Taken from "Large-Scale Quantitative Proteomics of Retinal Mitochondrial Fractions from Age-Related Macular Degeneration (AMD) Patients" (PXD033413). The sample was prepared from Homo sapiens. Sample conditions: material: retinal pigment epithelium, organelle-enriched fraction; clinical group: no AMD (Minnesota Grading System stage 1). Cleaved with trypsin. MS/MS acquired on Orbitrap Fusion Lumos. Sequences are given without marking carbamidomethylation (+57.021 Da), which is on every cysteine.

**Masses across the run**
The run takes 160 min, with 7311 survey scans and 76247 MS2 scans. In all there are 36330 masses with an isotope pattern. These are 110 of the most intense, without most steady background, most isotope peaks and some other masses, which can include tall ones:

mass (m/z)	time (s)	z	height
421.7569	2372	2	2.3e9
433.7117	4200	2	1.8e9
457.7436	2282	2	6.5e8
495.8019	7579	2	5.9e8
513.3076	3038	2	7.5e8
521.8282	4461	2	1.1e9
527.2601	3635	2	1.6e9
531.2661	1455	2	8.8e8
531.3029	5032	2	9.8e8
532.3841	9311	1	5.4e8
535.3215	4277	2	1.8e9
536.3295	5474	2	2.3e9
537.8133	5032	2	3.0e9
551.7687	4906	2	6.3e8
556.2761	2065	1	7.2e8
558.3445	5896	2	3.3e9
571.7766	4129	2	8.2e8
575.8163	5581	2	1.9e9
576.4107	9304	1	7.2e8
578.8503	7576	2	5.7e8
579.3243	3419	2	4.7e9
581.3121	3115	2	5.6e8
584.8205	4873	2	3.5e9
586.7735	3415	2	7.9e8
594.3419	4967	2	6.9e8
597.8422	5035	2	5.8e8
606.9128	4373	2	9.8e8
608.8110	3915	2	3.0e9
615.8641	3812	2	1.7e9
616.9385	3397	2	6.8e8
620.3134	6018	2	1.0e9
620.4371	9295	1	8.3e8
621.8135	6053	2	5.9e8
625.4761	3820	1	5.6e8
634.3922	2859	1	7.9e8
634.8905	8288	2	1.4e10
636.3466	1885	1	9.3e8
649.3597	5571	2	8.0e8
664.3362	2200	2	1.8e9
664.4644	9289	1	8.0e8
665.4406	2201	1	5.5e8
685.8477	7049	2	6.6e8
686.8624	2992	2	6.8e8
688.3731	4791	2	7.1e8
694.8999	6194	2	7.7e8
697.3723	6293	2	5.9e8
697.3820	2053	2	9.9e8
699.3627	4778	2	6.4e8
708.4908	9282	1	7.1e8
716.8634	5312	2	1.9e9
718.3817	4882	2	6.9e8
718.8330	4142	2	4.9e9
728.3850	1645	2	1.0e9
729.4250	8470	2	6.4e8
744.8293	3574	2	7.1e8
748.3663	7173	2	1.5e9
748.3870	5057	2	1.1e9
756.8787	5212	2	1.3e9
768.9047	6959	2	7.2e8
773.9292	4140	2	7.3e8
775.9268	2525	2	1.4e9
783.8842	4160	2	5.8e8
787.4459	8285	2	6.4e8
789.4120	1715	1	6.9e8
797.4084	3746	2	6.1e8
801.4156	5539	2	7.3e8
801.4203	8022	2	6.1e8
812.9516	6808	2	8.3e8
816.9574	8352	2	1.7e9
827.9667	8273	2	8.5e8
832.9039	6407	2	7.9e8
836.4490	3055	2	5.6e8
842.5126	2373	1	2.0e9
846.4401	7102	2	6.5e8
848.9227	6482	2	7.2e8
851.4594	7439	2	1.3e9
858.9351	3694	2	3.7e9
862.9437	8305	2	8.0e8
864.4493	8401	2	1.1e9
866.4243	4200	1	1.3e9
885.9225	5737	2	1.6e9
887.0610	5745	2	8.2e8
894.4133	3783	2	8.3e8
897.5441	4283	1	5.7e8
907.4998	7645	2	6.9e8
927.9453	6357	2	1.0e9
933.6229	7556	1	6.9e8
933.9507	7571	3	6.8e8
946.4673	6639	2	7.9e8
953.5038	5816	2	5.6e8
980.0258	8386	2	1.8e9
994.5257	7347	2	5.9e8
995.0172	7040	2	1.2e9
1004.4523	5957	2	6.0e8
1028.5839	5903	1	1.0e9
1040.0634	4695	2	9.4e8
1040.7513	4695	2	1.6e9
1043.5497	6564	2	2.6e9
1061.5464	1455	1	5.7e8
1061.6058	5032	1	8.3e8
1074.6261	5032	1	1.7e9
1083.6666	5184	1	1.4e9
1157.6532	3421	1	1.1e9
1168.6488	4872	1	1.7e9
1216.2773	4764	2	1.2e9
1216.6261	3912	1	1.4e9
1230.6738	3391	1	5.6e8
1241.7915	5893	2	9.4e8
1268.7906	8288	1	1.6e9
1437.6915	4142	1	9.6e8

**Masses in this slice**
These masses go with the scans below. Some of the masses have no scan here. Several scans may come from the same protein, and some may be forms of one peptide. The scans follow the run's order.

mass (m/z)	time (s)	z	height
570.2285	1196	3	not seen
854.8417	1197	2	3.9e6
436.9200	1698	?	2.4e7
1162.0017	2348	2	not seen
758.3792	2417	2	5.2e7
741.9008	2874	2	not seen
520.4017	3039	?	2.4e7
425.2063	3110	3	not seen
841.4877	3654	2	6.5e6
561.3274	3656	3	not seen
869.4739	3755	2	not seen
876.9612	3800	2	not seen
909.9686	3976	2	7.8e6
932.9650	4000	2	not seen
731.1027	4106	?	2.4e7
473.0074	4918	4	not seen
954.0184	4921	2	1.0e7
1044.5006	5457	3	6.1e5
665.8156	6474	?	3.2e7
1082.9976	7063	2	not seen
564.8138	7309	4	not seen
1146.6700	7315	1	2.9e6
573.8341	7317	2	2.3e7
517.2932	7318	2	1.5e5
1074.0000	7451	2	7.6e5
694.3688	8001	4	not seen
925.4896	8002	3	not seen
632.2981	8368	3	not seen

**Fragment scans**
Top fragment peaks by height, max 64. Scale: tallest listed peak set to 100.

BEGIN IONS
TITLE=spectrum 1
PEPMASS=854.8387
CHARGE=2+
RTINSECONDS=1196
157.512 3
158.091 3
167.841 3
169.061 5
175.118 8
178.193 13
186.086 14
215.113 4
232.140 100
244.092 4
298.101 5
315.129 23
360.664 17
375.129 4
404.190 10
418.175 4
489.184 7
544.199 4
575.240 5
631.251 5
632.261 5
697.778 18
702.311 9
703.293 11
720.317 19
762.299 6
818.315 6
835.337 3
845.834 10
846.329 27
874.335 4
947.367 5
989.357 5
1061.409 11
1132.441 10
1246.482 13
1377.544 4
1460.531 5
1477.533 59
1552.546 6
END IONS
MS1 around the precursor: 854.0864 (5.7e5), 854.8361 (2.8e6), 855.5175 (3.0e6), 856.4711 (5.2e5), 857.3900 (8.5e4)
Interpretation: ANEMNANEDCRGDGR
Est. probability: 99%
Fragment annotation: [(158.091, "a2"), (169.061, "b2-NH3"), (175.118, "y1"), (186.086, "b2"), (215.113, "y2-NH3"), (232.140, "y2"), (244.092, "int. NE"), (298.101, "b3-NH3"), (315.129, "b3"), (375.129, "int. NEM"), (404.190, "y4"), (418.175, "y7^2+"), (489.184, "int. DCRG"), (575.240, "y10^2+"), (631.251, "b6"), (632.261, "y11^2+"), (697.778, "y12^2+"), (702.311, "y6-H2O"), (703.293, "y6-NH3"), (720.317, "y6"), (762.299, "y13^2+"), (818.315, "y7-NH3"), (835.337, "y7"), (845.834, "parent-H2O^2+"), (846.329, "parent-NH3^2+"), (874.335, "b8"), (947.367, "y8-NH3"), (989.357, "b9"), (1061.409, "y9-NH3"), (1132.441, "y10-NH3"), (1246.482, "y11-NH3"), (1460.531, "b13-NH3"), (1477.533, "b13")]

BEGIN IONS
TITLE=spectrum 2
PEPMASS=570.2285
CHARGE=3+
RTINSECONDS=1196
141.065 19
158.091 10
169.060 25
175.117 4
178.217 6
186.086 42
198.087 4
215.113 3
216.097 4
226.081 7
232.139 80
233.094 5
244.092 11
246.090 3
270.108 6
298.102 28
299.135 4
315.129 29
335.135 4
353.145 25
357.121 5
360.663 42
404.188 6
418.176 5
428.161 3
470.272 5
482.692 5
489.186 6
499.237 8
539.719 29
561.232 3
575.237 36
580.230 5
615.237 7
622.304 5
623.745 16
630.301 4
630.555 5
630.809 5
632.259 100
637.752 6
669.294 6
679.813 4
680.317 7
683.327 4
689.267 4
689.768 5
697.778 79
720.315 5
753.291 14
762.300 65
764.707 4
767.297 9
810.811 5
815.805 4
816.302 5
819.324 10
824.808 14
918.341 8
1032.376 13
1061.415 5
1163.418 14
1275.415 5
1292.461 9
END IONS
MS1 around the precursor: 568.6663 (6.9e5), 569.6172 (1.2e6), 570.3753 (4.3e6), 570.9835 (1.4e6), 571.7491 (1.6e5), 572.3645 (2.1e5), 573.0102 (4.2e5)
The same neutral mass as scan 1, in a different charge state and at about the same time. Recurring here: that scan's y2, y4, y6, y7^2+, y10^2+, y11^2+, y12^2+ and y13^2+.
Interpretation: ANEMNANEDCRGDGR
Est. probability: 99%
Fragment annotation: [(158.091, "a2"), (169.060, "b2-NH3"), (175.117, "y1"), (186.086, "b2"), (215.113, "y2-NH3"), (216.097, "int. NE-CO"), (226.081, "int. NE-H2O"), (232.139, "y2"), (244.092, "int. NE"), (246.090, "int. MN"), (298.102, "b3-NH3"), (315.129, "b3"), (360.663, "y6^2+"), (404.188, "y4"), (418.176, "y7^2+"), (428.161, "b4-H2O"), (482.692, "y8^2+"), (489.186, "int. DCRG"), (539.719, "y9^2+"), (575.237, "y10^2+"), (623.745, "y11-NH3^2+"), (632.259, "y11^2+"), (689.267, "y12-NH3^2+"), (689.768, "y12-NH3^2+ M+1"), (697.778, "y12^2+"), (720.315, "y6"), (753.291, "y13-H2O^2+"), (762.300, "y13^2+"), (810.811, "y14-NH3^2+"), (819.324, "y14^2+")]

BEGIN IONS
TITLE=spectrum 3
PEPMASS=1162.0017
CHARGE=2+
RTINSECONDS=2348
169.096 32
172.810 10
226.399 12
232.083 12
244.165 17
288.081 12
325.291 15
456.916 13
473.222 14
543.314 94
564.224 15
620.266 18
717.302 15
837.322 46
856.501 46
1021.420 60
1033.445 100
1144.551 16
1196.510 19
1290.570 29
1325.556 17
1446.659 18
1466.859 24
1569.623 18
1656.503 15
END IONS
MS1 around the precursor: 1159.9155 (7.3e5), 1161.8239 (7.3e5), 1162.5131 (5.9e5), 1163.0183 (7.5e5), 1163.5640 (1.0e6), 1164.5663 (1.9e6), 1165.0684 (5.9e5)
Interpretation: PALPSCKEDEYPVGSECCPK
Est. probability: 90%
Fragment annotation: [(169.096, "b2"), (244.165, "y2"), (564.224, "y4"), (837.322, "y7"), (1021.420, "y17^2+"), (1033.445, "y9"), (1196.510, "y10"), (1290.570, "b11"), (1325.556, "y11"), (1569.623, "y13")]

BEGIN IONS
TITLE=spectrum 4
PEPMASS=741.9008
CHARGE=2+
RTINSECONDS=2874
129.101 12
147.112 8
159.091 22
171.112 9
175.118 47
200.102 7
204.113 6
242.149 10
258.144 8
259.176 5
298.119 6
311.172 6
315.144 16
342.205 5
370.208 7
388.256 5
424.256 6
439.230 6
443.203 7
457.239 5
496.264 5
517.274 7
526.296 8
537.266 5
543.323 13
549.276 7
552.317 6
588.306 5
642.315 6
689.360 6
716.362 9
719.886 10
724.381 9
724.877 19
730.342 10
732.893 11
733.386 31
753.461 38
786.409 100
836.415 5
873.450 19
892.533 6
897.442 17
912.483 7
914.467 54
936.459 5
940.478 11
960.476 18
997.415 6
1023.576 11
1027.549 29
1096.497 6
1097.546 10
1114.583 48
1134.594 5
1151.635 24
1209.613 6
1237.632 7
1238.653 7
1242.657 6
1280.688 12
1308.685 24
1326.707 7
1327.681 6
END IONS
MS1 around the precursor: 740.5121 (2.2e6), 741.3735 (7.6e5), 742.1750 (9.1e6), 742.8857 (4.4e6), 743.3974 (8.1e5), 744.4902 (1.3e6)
Interpretation: WQQMRPIPTVAR
Est. probability: 99%
Fragment annotation: [(159.091, "W immonium"), (175.118, "y1"), (298.119, "b2-NH3"), (315.144, "b2"), (443.203, "b3"), (526.296, "y5-NH3"), (543.323, "y5"), (730.342, "b5"), (732.893, "parent-H2O^2+"), (733.386, "parent-NH3^2+"), (753.461, "y7"), (892.533, "y8-NH3"), (912.483, "a7"), (940.478, "b7"), (1023.576, "y9-NH3"), (1151.635, "y10-NH3"), (1280.688, "a11"), (1308.685, "b11")]
Probable co-eluting peptide: VTWHSPCEVLQK (2+, m/z 742.37): y1 147.112, y3 388.256, y7 873.450, y8 960.476, b8 997.415

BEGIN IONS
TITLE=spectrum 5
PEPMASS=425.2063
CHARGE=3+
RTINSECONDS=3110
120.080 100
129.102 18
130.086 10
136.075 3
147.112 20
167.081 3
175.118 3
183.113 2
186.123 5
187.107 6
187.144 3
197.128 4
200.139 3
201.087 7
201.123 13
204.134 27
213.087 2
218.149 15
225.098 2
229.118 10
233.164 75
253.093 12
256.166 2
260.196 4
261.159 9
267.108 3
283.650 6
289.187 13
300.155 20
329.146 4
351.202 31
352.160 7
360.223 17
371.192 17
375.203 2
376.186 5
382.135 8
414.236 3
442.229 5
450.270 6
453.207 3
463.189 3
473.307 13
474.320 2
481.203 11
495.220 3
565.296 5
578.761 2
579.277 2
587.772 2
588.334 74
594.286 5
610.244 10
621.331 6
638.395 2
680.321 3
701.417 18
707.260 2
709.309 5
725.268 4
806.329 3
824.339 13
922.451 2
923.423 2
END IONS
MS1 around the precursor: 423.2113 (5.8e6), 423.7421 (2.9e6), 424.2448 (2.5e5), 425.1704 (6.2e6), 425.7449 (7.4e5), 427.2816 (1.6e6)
Interpretation: VDHELDDVFGK
Est. probability: 99%
Fragment annotation: [(120.080, "F immonium"), (129.102, "y1-H2O"), (130.086, "y1-NH3"), (147.112, "y1"), (186.123, "y2-H2O"), (187.107, "a2"), (204.134, "y2"), (351.202, "y3"), (352.160, "b3"), (382.135, "int. DHE"), (450.270, "y4"), (453.207, "b8-H2O^2+"), (463.189, "b4-H2O"), (481.203, "b4"), (495.220, "int. DHEL"), (565.296, "y5"), (578.761, "y10-H2O^2+"), (587.772, "y10^2+"), (594.286, "b5"), (680.321, "y6"), (709.309, "b6"), (806.329, "b7-H2O"), (824.339, "b7"), (922.451, "y8")]
Probable co-eluting peptide: FIDIAAAK (2+, m/z 424.75): y2 218.149, b2 261.159, y3 289.187, y4 360.223, b3 376.186, y5 473.307, y6 588.334, y7 701.417

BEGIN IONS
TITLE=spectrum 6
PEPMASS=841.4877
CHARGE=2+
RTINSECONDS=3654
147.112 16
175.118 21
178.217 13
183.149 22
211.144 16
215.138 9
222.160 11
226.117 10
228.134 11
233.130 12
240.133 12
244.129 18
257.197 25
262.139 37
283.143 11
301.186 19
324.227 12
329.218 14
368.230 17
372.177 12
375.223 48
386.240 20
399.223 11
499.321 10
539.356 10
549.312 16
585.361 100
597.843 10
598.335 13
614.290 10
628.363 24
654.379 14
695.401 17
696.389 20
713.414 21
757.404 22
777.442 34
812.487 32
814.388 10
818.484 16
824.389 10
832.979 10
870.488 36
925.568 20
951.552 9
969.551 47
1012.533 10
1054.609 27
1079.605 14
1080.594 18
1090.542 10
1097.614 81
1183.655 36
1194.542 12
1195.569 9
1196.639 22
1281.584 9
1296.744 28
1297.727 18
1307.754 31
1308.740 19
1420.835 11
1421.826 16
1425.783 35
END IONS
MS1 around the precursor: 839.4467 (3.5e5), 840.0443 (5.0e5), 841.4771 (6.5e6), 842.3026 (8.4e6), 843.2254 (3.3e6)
Interpretation: KKELEEIVQPIIS(+27.99)K
Est. probability: 90%
Fragment annotation: [(147.112, "y1"), (183.149, "int. PI-CO"), (211.144, "int. PI"), (226.117, "int. QP"), (228.134, "int. VQ"), (244.129, "y2-H2O"), (257.197, "b2"), (262.139, "y2"), (324.227, "int. PII"), (368.230, "b3-H2O"), (372.177, "int. ELE"), (375.223, "y3"), (386.240, "b3"), (499.321, "b4"), (549.312, "b9^2+"), (585.361, "y5"), (597.843, "b10^2+"), (628.363, "b5"), (654.379, "b11^2+"), (695.401, "y6-H2O"), (696.389, "y6-NH3"), (713.414, "y6"), (757.404, "b6"), (777.442, "y13^2+"), (812.487, "y7"), (832.979, "parent-NH3^2+"), (870.488, "b7"), (925.568, "y8"), (951.552, "b8-H2O"), (969.551, "b8"), (1054.609, "y9"), (1079.605, "b9-H2O"), (1080.594, "b9-NH3"), (1097.614, "b9"), (1183.655, "y10"), (1296.744, "y11"), (1307.754, "b11"), (1420.835, "b12"), (1425.783, "y12")]

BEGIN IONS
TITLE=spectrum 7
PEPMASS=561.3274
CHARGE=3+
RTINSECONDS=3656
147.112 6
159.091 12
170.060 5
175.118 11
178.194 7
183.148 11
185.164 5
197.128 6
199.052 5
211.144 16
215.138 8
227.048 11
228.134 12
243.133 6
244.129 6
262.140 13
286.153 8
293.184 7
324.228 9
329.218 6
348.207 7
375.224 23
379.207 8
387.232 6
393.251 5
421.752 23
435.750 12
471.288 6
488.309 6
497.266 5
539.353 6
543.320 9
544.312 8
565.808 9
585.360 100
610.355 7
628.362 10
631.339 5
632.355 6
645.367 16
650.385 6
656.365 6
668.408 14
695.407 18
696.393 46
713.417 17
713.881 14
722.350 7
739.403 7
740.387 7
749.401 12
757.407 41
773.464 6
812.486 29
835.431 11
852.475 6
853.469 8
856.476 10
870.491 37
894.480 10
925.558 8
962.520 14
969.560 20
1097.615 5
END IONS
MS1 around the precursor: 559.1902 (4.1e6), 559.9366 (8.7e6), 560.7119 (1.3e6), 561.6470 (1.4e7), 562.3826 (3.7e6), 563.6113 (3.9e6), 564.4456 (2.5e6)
Same neutral mass as scan 6, in a different charge state and at about the same time. The peaks in common include that scan's b8, b9, y1, y2, y3, y5, y6 and y7.
Interpretation: KKELEEIVQPIIS(+27.99)K
Est. probability: 90%
Fragment annotation: [(147.112, "y1"), (183.148, "int. PI-CO"), (211.144, "int. PI"), (215.138, "int. EL-CO"), (228.134, "int. VQ"), (243.133, "int. EL"), (244.129, "y2-H2O"), (262.140, "y2"), (293.184, "y5^2+"), (324.228, "int. PII"), (348.207, "y6-H2O^2+"), (375.224, "y3"), (379.207, "b6^2+"), (435.750, "b7^2+"), (488.309, "y4"), (585.360, "y5"), (610.355, "b5-H2O"), (628.362, "b5"), (695.407, "y6-H2O"), (696.393, "y6-NH3"), (713.417, "y6"), (739.403, "b6-H2O"), (740.387, "b6-NH3"), (757.407, "b6"), (812.486, "y7"), (852.475, "b7-H2O"), (853.469, "b7-NH3"), (870.491, "b7"), (969.560, "b8"), (1097.615, "b9")]

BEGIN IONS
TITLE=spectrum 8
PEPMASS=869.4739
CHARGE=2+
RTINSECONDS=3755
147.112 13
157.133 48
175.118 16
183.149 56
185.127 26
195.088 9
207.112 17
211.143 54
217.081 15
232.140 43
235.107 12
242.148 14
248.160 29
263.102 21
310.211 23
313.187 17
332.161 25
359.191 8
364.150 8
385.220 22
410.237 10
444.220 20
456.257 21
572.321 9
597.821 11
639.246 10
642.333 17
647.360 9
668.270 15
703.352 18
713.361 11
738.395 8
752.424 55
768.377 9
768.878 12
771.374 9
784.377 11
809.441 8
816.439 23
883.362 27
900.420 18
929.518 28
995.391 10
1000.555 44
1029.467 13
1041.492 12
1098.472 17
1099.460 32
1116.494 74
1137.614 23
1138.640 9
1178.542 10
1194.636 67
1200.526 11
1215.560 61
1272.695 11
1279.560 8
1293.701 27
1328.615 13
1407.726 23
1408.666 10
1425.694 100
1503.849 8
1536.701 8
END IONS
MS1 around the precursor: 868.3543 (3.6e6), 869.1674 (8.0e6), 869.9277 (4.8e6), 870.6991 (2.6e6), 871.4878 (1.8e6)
Interpretation: AYPLVGHALLMKPDGR
Est. probability: 99%
Fragment annotation: [(175.118, "y1"), (207.112, "a2"), (232.140, "y2"), (235.107, "b2"), (310.211, "int. PLV"), (332.161, "b3"), (444.220, "y4"), (456.257, "y8-H2O^2+"), (572.321, "y5"), (597.821, "y11^2+"), (647.360, "y12^2+"), (703.352, "y6"), (738.395, "b7"), (752.424, "y14^2+"), (809.441, "b8"), (816.439, "y7"), (929.518, "y8"), (1000.555, "y9"), (1137.614, "y10"), (1194.636, "y11"), (1293.701, "y12"), (1503.849, "y14")]
Probable co-eluting peptide: ALQPIVSEEEWAHTK (2+, m/z 869.44): y1 147.112, b2 185.127, y2 248.160, b3 313.187, y3 385.220, b4 410.237, y5 642.333, y6 771.374, y7 900.420, y8 1029.467, y9 1116.494, y10 1215.560, y12 1425.694

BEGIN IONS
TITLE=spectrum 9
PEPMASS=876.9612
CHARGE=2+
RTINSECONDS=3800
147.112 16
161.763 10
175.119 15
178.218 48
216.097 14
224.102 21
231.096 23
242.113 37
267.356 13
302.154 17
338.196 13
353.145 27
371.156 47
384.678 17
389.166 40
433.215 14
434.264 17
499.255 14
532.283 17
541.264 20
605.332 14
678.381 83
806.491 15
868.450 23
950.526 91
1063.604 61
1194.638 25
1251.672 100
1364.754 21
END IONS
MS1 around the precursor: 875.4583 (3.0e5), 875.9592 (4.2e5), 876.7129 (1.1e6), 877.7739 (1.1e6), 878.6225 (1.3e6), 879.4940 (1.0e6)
Interpretation: GTTEIGMIGSKPFSTVK
Est. probability: 99%
Fragment annotation: [(147.112, "y1"), (231.096, "int. TE"), (242.113, "b3-H2O"), (302.154, "int. IGM"), (371.156, "b4-H2O"), (389.166, "b4"), (434.264, "y4"), (541.264, "b6-H2O"), (678.381, "y6"), (868.450, "parent-NH3^2+"), (950.526, "y9"), (1063.604, "y10"), (1251.672, "y12"), (1364.754, "y13")]

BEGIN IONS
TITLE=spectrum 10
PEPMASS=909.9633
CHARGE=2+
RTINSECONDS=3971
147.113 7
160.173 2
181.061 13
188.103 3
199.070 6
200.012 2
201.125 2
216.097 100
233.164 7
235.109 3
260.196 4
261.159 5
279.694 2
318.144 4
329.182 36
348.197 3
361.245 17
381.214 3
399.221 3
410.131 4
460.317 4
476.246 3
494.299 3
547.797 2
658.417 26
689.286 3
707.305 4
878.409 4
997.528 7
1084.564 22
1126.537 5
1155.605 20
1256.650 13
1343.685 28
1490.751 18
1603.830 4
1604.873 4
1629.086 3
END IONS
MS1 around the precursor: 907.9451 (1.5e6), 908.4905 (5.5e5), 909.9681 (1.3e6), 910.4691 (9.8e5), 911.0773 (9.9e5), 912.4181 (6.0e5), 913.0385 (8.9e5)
Interpretation: SQIFSTASD(-18.01)NQPTVTIK
Est. probability: 85%
Fragment annotation: [(147.113, "y1"), (188.103, "a2"), (199.070, "b2-NH3"), (201.125, "int. TV"), (216.097, "b2"), (233.164, "int. IF-CO"), (235.109, "int. FS"), (260.196, "y2"), (261.159, "int. IF"), (329.182, "b3"), (361.245, "y3"), (399.221, "int. PTVT"), (460.317, "y4"), (476.246, "b4"), (658.417, "y6"), (997.528, "y9"), (1084.564, "y10"), (1155.605, "y11"), (1256.650, "y12"), (1343.685, "y13"), (1490.751, "y14"), (1603.830, "y15")]

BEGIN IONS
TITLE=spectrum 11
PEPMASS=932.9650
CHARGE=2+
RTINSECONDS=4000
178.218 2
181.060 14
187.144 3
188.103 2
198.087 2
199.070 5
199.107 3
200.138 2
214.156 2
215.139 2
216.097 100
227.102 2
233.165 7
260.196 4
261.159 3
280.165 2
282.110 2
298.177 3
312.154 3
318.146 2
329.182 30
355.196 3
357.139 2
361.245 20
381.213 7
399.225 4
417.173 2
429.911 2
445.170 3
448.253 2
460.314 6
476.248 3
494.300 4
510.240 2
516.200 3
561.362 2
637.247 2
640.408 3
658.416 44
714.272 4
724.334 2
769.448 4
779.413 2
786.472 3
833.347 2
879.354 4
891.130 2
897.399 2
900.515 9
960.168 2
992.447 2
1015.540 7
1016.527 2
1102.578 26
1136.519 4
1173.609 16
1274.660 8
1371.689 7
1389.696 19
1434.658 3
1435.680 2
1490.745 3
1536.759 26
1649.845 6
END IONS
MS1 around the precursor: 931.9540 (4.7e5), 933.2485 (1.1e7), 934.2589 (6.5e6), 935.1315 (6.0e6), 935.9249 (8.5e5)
Relative to scan 10, the neutral mass is about 46.00 Da heavier. The peaks in common include scan 10's b2, b3, b4, y2, y3, y4 and y6. Shifted by that mass: that scan's y13 to 1389.696, y14 to 1536.759, y15 to 1649.845.
Interpretation: SQIFS(+27.99)TASDNQPTVTIK
Est. probability: 90%
Fragment annotation: [(187.144, "int. TI-CO"), (188.103, "a2"), (198.087, "b2-H2O"), (199.070, "b2-NH3"), (199.107, "int. PT"), (215.139, "int. TI"), (216.097, "b2"), (233.165, "int. IF-CO"), (260.196, "y2"), (261.159, "int. IF"), (280.165, "int. PTV-H2O"), (298.177, "int. PTV"), (312.154, "b3-NH3"), (329.182, "b3"), (361.245, "y3"), (399.225, "int. PTVT"), (445.170, "int. SDNQ"), (448.253, "a4"), (460.314, "y4"), (476.248, "b4"), (561.362, "y5"), (640.408, "y6-H2O"), (658.416, "y6"), (769.448, "y7-NH3"), (786.472, "y7"), (900.515, "y8"), (1015.540, "y9"), (1102.578, "y10"), (1173.609, "y11"), (1274.660, "y12"), (1371.689, "y13-H2O"), (1389.696, "y13"), (1536.759, "y14"), (1649.845, "y15")]

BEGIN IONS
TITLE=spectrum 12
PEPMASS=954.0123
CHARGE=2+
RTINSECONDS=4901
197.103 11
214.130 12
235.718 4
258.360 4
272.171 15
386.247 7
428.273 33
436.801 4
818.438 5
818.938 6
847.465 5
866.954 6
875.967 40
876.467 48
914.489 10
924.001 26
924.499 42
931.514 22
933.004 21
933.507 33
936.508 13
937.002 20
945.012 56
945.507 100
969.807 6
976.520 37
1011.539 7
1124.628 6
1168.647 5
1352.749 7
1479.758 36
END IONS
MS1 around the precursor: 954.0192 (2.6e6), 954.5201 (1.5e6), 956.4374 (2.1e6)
Interpretation: GRPGLPSPVDFLAGDRPR
Est. probability: 90%
Fragment annotation: [(197.103, "b2-NH3"), (214.130, "b2"), (272.171, "y2"), (428.273, "y3"), (818.438, "b16^2+"), (818.938, "b16^2+ M+1"), (847.465, "y16^2+"), (866.954, "b17^2+"), (914.489, "y8-NH3"), (931.514, "y8"), (945.012, "parent-H2O^2+"), (945.507, "parent-NH3^2+"), (976.520, "b10"), (1479.758, "b15")]

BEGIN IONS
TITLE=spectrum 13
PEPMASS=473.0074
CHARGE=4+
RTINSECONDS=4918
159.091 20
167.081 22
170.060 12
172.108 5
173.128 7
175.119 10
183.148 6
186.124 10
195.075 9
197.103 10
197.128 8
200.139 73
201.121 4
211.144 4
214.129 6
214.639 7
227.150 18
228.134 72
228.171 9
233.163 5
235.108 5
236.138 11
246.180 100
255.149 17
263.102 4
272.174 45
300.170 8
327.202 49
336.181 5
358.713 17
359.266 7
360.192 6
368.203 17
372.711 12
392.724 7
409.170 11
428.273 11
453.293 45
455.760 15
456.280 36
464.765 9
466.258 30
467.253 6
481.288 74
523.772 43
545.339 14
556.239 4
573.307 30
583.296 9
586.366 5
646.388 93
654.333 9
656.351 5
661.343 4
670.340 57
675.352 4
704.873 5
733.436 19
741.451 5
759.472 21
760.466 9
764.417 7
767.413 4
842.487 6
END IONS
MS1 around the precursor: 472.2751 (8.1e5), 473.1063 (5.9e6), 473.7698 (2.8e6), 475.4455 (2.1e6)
Against scan 12, the neutral mass is about 18.01 Da lighter. Shared peaks include that scan's b2, y2 and y3.
Interpretation: GRPGLPS(-18.01)PVDFLAGDRPR
Est. probability: 85%
Fragment annotation: [(175.119, "y1"), (197.103, "b2-NH3"), (214.129, "b2"), (214.639, "y3^2+"), (272.174, "y2"), (336.181, "y6^2+"), (368.203, "b4"), (372.711, "b8^2+"), (392.724, "y7^2+"), (428.273, "y3"), (453.293, "a5"), (466.258, "y8^2+"), (481.288, "b5"), (523.772, "y9^2+"), (573.307, "y10^2+"), (583.296, "y5-NH3"), (654.333, "y6-NH3"), (704.873, "y13^2+"), (767.413, "y7-NH3")]

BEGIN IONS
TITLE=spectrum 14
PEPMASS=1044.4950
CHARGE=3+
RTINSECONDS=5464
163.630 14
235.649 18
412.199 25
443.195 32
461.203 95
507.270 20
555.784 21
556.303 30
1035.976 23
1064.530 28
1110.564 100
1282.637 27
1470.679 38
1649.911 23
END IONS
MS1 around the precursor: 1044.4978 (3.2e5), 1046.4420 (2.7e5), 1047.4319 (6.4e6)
Interpretation: EYSETEKEAPWQIQETAPPSSWPQVGR picked at isotope +1
Est. probability: 60%
Fragment annotation: [(412.199, "int. PWQ"), (507.270, "y9^2+"), (555.784, "y10^2+"), (1110.564, "y10"), (1282.637, "y12")]

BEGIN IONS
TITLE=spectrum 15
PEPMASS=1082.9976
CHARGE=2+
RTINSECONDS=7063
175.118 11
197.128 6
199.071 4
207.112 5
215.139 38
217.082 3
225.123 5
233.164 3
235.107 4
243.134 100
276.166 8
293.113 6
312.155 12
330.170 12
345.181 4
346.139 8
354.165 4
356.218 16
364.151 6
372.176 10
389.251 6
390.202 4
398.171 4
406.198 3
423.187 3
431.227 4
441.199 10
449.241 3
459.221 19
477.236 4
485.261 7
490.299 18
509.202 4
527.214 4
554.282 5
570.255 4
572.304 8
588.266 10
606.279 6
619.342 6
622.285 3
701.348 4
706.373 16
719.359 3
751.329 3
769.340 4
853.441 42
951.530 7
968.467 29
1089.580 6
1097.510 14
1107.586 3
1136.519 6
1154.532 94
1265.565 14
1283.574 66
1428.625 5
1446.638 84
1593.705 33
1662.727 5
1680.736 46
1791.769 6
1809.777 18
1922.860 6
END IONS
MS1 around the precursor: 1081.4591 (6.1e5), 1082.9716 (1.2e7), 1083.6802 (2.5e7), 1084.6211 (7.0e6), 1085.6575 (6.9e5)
Interpretation: IEIESFYEGEDFSETLTR
Est. probability: 99%
Fragment annotation: [(175.118, "y1"), (199.071, "int. ES-H2O"), (207.112, "int. SF-CO"), (215.139, "a2"), (217.082, "int. ES"), (225.123, "b2-H2O"), (235.107, "int. SF"), (243.134, "b2"), (276.166, "y2"), (293.113, "int. YE"), (346.139, "int. ESF-H2O"), (354.165, "int. EIE-H2O"), (356.218, "b3"), (364.151, "int. ESF"), (372.176, "int. EIE"), (389.251, "y3"), (398.171, "int. SFY"), (477.236, "int. IESF"), (485.261, "b4"), (490.299, "y4"), (527.214, "int. ESFY"), (554.282, "b5-H2O"), (619.342, "y5"), (701.348, "b6-H2O"), (706.373, "y6"), (719.359, "b6"), (853.441, "y7"), (968.467, "y8"), (1097.510, "y9"), (1136.519, "y10-H2O"), (1154.532, "y10"), (1265.565, "y11-H2O"), (1283.574, "y11"), (1428.625, "y12-H2O"), (1446.638, "y12"), (1593.705, "y13"), (1662.727, "y14-H2O"), (1680.736, "y14"), (1791.769, "y15-H2O"), (1809.777, "y15"), (1922.860, "y16")]

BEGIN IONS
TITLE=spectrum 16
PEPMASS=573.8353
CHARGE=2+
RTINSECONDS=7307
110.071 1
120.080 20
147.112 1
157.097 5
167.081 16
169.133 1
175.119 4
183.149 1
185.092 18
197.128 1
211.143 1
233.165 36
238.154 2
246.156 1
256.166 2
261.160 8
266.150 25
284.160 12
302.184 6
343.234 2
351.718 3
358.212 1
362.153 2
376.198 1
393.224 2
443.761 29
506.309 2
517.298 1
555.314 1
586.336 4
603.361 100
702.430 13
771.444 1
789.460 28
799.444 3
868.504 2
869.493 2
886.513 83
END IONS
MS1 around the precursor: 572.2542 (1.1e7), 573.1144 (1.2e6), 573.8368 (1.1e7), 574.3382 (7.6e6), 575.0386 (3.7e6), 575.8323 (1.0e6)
Interpretation: LFPSVPLFAR
Est. probability: 99%
Fragment annotation: [(120.080, "F immonium"), (157.097, "int. PS-CO"), (167.081, "int. PS-H2O"), (169.133, "int. VP-CO"), (175.119, "y1"), (183.149, "int. PL-CO"), (185.092, "int. PS"), (197.128, "int. VP"), (211.143, "int. PL"), (233.165, "a2"), (246.156, "y2"), (261.160, "b2"), (266.150, "int. PSV-H2O"), (284.160, "int. PSV"), (302.184, "y5^2+"), (351.718, "y6^2+"), (358.212, "b3"), (376.198, "y3-NH3"), (393.224, "y3"), (443.761, "y8^2+"), (506.309, "y4"), (517.298, "y9^2+"), (586.336, "y5-NH3"), (603.361, "y5"), (702.430, "y6"), (771.444, "y7-H2O"), (789.460, "y7"), (868.504, "y8-H2O"), (869.493, "y8-NH3"), (886.513, "y8")]

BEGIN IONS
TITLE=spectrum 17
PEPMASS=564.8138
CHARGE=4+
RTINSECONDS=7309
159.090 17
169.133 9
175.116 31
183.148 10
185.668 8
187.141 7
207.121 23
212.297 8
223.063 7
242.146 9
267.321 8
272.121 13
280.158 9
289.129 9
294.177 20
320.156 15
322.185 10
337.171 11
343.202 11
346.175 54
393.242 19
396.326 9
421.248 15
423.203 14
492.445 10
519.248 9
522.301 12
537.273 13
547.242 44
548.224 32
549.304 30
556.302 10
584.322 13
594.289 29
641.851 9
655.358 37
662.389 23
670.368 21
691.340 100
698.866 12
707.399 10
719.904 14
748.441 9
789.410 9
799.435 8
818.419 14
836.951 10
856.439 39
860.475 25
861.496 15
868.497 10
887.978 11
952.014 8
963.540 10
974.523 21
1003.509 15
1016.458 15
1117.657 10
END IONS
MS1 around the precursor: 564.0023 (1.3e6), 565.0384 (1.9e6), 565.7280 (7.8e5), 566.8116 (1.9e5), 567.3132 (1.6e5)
Interpretation: ARWGLAYTLLHNPTLQVFR
Est. probability: 99%
Fragment annotation: [(159.090, "W immonium"), (175.116, "y1"), (242.146, "int. GLA"), (322.185, "y2"), (421.248, "y3"), (549.304, "y4"), (556.302, "y9^2+"), (584.322, "b5"), (641.851, "b11^2+"), (655.358, "b6"), (662.389, "y5"), (698.866, "b12^2+"), (719.904, "y12^2+"), (789.410, "b14-NH3^2+"), (818.419, "b7"), (836.951, "y14^2+"), (860.475, "y7"), (974.523, "y8")]
Probable co-eluting peptide: KLDLEAWFPGSGAFR (3+, m/z 565.29): y5 537.273, y6 594.289, b6 670.368, y7 691.340, b7 856.439, b8 1003.509

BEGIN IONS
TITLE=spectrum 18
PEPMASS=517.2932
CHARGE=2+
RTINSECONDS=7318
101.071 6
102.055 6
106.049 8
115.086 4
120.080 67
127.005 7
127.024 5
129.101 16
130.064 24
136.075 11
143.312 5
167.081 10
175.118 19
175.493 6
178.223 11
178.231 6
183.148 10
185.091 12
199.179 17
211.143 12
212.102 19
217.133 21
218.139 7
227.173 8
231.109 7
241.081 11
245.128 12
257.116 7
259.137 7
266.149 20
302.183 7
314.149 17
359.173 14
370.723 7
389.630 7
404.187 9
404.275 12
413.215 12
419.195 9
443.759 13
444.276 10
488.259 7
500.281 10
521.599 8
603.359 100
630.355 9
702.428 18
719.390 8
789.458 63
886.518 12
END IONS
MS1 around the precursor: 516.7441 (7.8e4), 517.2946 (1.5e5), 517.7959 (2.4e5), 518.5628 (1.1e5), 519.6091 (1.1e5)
Compared with scan 16, the neutral mass is about 113.08 Da lighter. Shared peaks include scan 16's y1, y5, y5^2+, y6, y7, y8 and y8^2+. Moved by the same mass: scan 16's b3 to 245.128 (b2 here).
Interpretation: FPSVPLFAR
Est. probability: 99%
Fragment annotation: [(120.080, "F immonium"), (167.081, "int. PS-H2O"), (175.118, "y1"), (183.148, "int. PL-CO"), (185.091, "int. PS"), (211.143, "int. PL"), (217.133, "a2"), (245.128, "b2"), (302.183, "y5^2+"), (314.149, "b3-H2O"), (413.215, "b4-H2O"), (443.759, "y8^2+"), (603.359, "y5"), (702.428, "y6"), (789.458, "y7"), (886.518, "y8")]

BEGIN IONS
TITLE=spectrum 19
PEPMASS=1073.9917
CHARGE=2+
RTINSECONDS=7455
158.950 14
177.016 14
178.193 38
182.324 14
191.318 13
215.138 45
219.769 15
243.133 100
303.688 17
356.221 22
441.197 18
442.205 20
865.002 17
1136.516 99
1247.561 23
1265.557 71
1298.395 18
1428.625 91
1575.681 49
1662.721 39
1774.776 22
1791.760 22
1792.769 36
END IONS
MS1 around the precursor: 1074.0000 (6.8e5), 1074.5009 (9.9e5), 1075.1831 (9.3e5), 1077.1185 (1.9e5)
Interpretation: IEIESFYEGED(-18.01)FSETLTR
Est. probability: 15%
Close rivals: IEIESFYEGEDFSET(-18.01)LTR [5%]; IEIESFYEGEDFSETLT(-18.01)R [5%]
Fragment annotation, taking the likeliest candidate: [(215.138, "a2"), (243.133, "b2"), (1136.516, "y10"), (1265.557, "y11"), (1428.625, "y12"), (1575.681, "y13"), (1662.721, "y14"), (1791.760, "y15"), (1792.769, "y15 M+1")]

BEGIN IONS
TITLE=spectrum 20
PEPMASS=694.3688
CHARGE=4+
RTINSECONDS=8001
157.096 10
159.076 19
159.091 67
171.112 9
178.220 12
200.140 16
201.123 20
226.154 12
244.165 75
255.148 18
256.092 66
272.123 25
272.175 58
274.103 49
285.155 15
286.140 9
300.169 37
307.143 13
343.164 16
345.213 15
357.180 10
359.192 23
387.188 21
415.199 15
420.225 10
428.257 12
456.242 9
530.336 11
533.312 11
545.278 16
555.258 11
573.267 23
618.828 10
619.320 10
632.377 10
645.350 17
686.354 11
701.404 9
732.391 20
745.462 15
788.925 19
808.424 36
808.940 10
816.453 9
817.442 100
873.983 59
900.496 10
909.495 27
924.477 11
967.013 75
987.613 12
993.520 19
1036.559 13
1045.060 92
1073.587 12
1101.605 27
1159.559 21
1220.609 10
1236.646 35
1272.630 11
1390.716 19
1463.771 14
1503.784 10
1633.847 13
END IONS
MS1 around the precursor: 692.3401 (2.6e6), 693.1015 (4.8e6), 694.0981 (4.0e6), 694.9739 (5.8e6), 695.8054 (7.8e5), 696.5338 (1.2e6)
Interpretation: GTDLWLGVDALGLNIYEKDDKLTPK
Est. probability: 99%
Fragment annotation: [(157.096, "int. GV"), (159.076, "b2"), (159.091, "W immonium"), (171.112, "int. LG"), (226.154, "y2-H2O"), (244.165, "y2"), (256.092, "b3-H2O"), (272.123, "int. GVD"), (272.175, "int. LW-CO"), (274.103, "b3"), (285.155, "int. GLN"), (286.140, "int. VDA"), (300.169, "int. LW"), (343.164, "int. GVDA"), (345.213, "y3"), (359.192, "a4"), (387.188, "b4"), (415.199, "int. DLW"), (555.258, "b5-H2O"), (573.267, "b5"), (618.828, "y10^2+"), (686.354, "b6"), (732.391, "y12^2+"), (788.925, "y13^2+"), (816.453, "y7"), (817.442, "y14^2+"), (873.983, "y15^2+"), (900.496, "y16-H2O^2+"), (909.495, "y16^2+"), (967.013, "y17^2+"), (1036.559, "y19-NH3^2+"), (1045.060, "y19^2+"), (1073.587, "y9"), (1101.605, "y20^2+"), (1236.646, "y10"), (1463.771, "y12")]

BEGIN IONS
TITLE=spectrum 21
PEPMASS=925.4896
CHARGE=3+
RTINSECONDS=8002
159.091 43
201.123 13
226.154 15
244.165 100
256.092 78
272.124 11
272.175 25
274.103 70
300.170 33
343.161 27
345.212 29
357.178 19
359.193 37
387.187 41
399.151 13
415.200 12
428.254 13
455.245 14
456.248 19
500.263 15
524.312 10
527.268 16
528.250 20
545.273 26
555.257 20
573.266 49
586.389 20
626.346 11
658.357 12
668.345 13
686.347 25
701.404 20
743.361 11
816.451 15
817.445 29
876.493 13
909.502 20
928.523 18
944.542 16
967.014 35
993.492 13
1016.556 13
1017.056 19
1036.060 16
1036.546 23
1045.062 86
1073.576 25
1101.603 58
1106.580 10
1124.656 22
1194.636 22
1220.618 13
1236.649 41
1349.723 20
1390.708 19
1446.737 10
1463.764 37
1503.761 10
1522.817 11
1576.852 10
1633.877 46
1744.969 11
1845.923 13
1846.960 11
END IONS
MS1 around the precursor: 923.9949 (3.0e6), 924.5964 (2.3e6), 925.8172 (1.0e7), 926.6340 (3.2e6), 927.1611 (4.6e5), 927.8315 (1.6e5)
Same neutral mass as scan 20, at another charge and at about the same time. Shared peaks include that scan's y9, y10, y12, y14^2+, y16^2+, y17^2+, y19^2+ and y20^2+.
Interpretation: GTDLWLGVDALGLNIYEKDDKLTPK
Est. probability: 99%
Fragment annotation: [(159.091, "W immonium"), (226.154, "y2-H2O"), (244.165, "y2"), (256.092, "b3-H2O"), (272.124, "int. GVD"), (272.175, "int. LW-CO"), (274.103, "b3"), (300.170, "int. LW"), (343.161, "int. GVDA"), (345.212, "y3"), (357.178, "int. DALG"), (359.193, "a4"), (387.187, "b4"), (415.200, "int. DLW"), (545.273, "a5"), (555.257, "b5-H2O"), (573.266, "b5"), (586.389, "y5"), (658.357, "a6"), (668.345, "b6-H2O"), (686.347, "b6"), (743.361, "b7"), (816.451, "y7"), (817.445, "y14^2+"), (909.502, "y16^2+"), (944.542, "y8"), (967.014, "y17^2+"), (1016.556, "y18^2+"), (1017.056, "y18^2+ M+1"), (1036.060, "y19-H2O^2+"), (1036.546, "y19-NH3^2+"), (1045.062, "y19^2+"), (1073.576, "y9"), (1101.603, "y20^2+"), (1194.636, "y21^2+"), (1236.649, "y10"), (1349.723, "y11"), (1446.737, "y12-NH3"), (1463.764, "y12"), (1576.852, "y13"), (1633.877, "y14")]

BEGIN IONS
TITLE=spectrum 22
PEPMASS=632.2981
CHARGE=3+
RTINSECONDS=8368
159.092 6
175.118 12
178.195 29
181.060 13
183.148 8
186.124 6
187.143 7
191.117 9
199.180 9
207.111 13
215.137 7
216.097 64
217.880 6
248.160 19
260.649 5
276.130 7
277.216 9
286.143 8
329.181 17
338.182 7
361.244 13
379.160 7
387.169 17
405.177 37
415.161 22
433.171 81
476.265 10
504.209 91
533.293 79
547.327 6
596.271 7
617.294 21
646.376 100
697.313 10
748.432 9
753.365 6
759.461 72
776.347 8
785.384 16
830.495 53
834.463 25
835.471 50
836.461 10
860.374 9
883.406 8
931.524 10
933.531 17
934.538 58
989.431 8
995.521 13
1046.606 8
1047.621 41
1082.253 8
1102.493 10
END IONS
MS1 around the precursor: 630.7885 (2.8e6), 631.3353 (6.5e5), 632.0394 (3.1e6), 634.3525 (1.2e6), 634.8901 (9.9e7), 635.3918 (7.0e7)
Interpretation: EFFQQIIEYTEEYR
Est. probability: 85%
Fragment annotation: [(175.118, "y1"), (338.182, "y2"), (596.271, "y4"), (697.313, "y5"), (776.347, "b6-NH3"), (860.374, "y6"), (989.431, "y7"), (1102.493, "y8")]

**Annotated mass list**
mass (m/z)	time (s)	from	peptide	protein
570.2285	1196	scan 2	ANEMNANEDCRGDGR	CYP4V2
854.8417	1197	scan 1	ANEMNANEDCRGDGR	CYP4V2
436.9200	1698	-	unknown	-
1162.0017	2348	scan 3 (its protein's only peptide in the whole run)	PALPSCKEDEYPVGSECCPK	TNFRSF14 (rests on one peptide)
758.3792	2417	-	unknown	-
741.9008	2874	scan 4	WQQMRPIPTVAR	CYP4V2
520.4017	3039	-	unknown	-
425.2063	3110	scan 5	VDHELDDVFGK	CYP4V2
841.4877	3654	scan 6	KKELEEIVQPIIS(+27.99)K	HSPA5
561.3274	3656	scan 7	KKELEEIVQPIIS(+27.99)K	HSPA5
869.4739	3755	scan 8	AYPLVGHALLMKPDGR	CYP4V2
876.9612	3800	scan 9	GTTEIGMIGSKPFSTVK	PLEKHA5
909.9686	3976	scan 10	SQIFSTASD(-18.01)NQPTVTIK	HSPA5
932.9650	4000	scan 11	SQIFS(+27.99)TASDNQPTVTIK	HSPA5
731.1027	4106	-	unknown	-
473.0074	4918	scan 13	GRPGLPS(-18.01)PVDFLAGDRPR	STRA6
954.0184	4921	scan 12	GRPGLPSPVDFLAGDRPR	STRA6
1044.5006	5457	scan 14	EYSETEKEAPWQIQETAPPSSWPQVGR picked at isotope +1 (uncertain)	ABCC1, if the peptide is right
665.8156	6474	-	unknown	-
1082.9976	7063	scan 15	IEIESFYEGEDFSETLTR	HSPA5
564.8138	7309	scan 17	ARWGLAYTLLHNPTLQVFR	STRA6
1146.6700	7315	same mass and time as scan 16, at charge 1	LFPSVPLFAR	CYP4V2
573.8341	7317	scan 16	LFPSVPLFAR	CYP4V2
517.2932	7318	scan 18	FPSVPLFAR	CYP4V2
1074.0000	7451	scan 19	IEIESFYEGED(-18.01)FSETLTR (only a guess)	HSPA5, if the peptide is right
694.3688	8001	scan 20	GTDLWLGVDALGLNIYEKDDKLTPK	EZR
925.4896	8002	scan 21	GTDLWLGVDALGLNIYEKDDKLTPK	EZR
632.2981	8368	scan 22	EFFQQIIEYTEEYR	CYP4V2

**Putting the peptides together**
- Scans 1, 2, 4, 5, 8, 16, 18 and 22: 7 peptides of Cytochrome P450 4V2 (CYP4V2, Q6ZWL3). These scans cover residues 44-85, 273-287, 355-365 and 391-400 of its 525 residues.
- Scans 6, 7, 10, 11 and 15: 3 peptides of Endoplasmic reticulum chaperone BiP (HSPA5, P11021). These scans cover residues 307-324, 448-464 and 620-633 of its 654 residues. Scan 19 may belong here too.
- Scans 12, 13 and 17: 2 peptides of Receptor for retinol uptake STRA6 (STRA6, Q9BX79). These scans cover residues 83-100 and 637-655 of its 667 residues.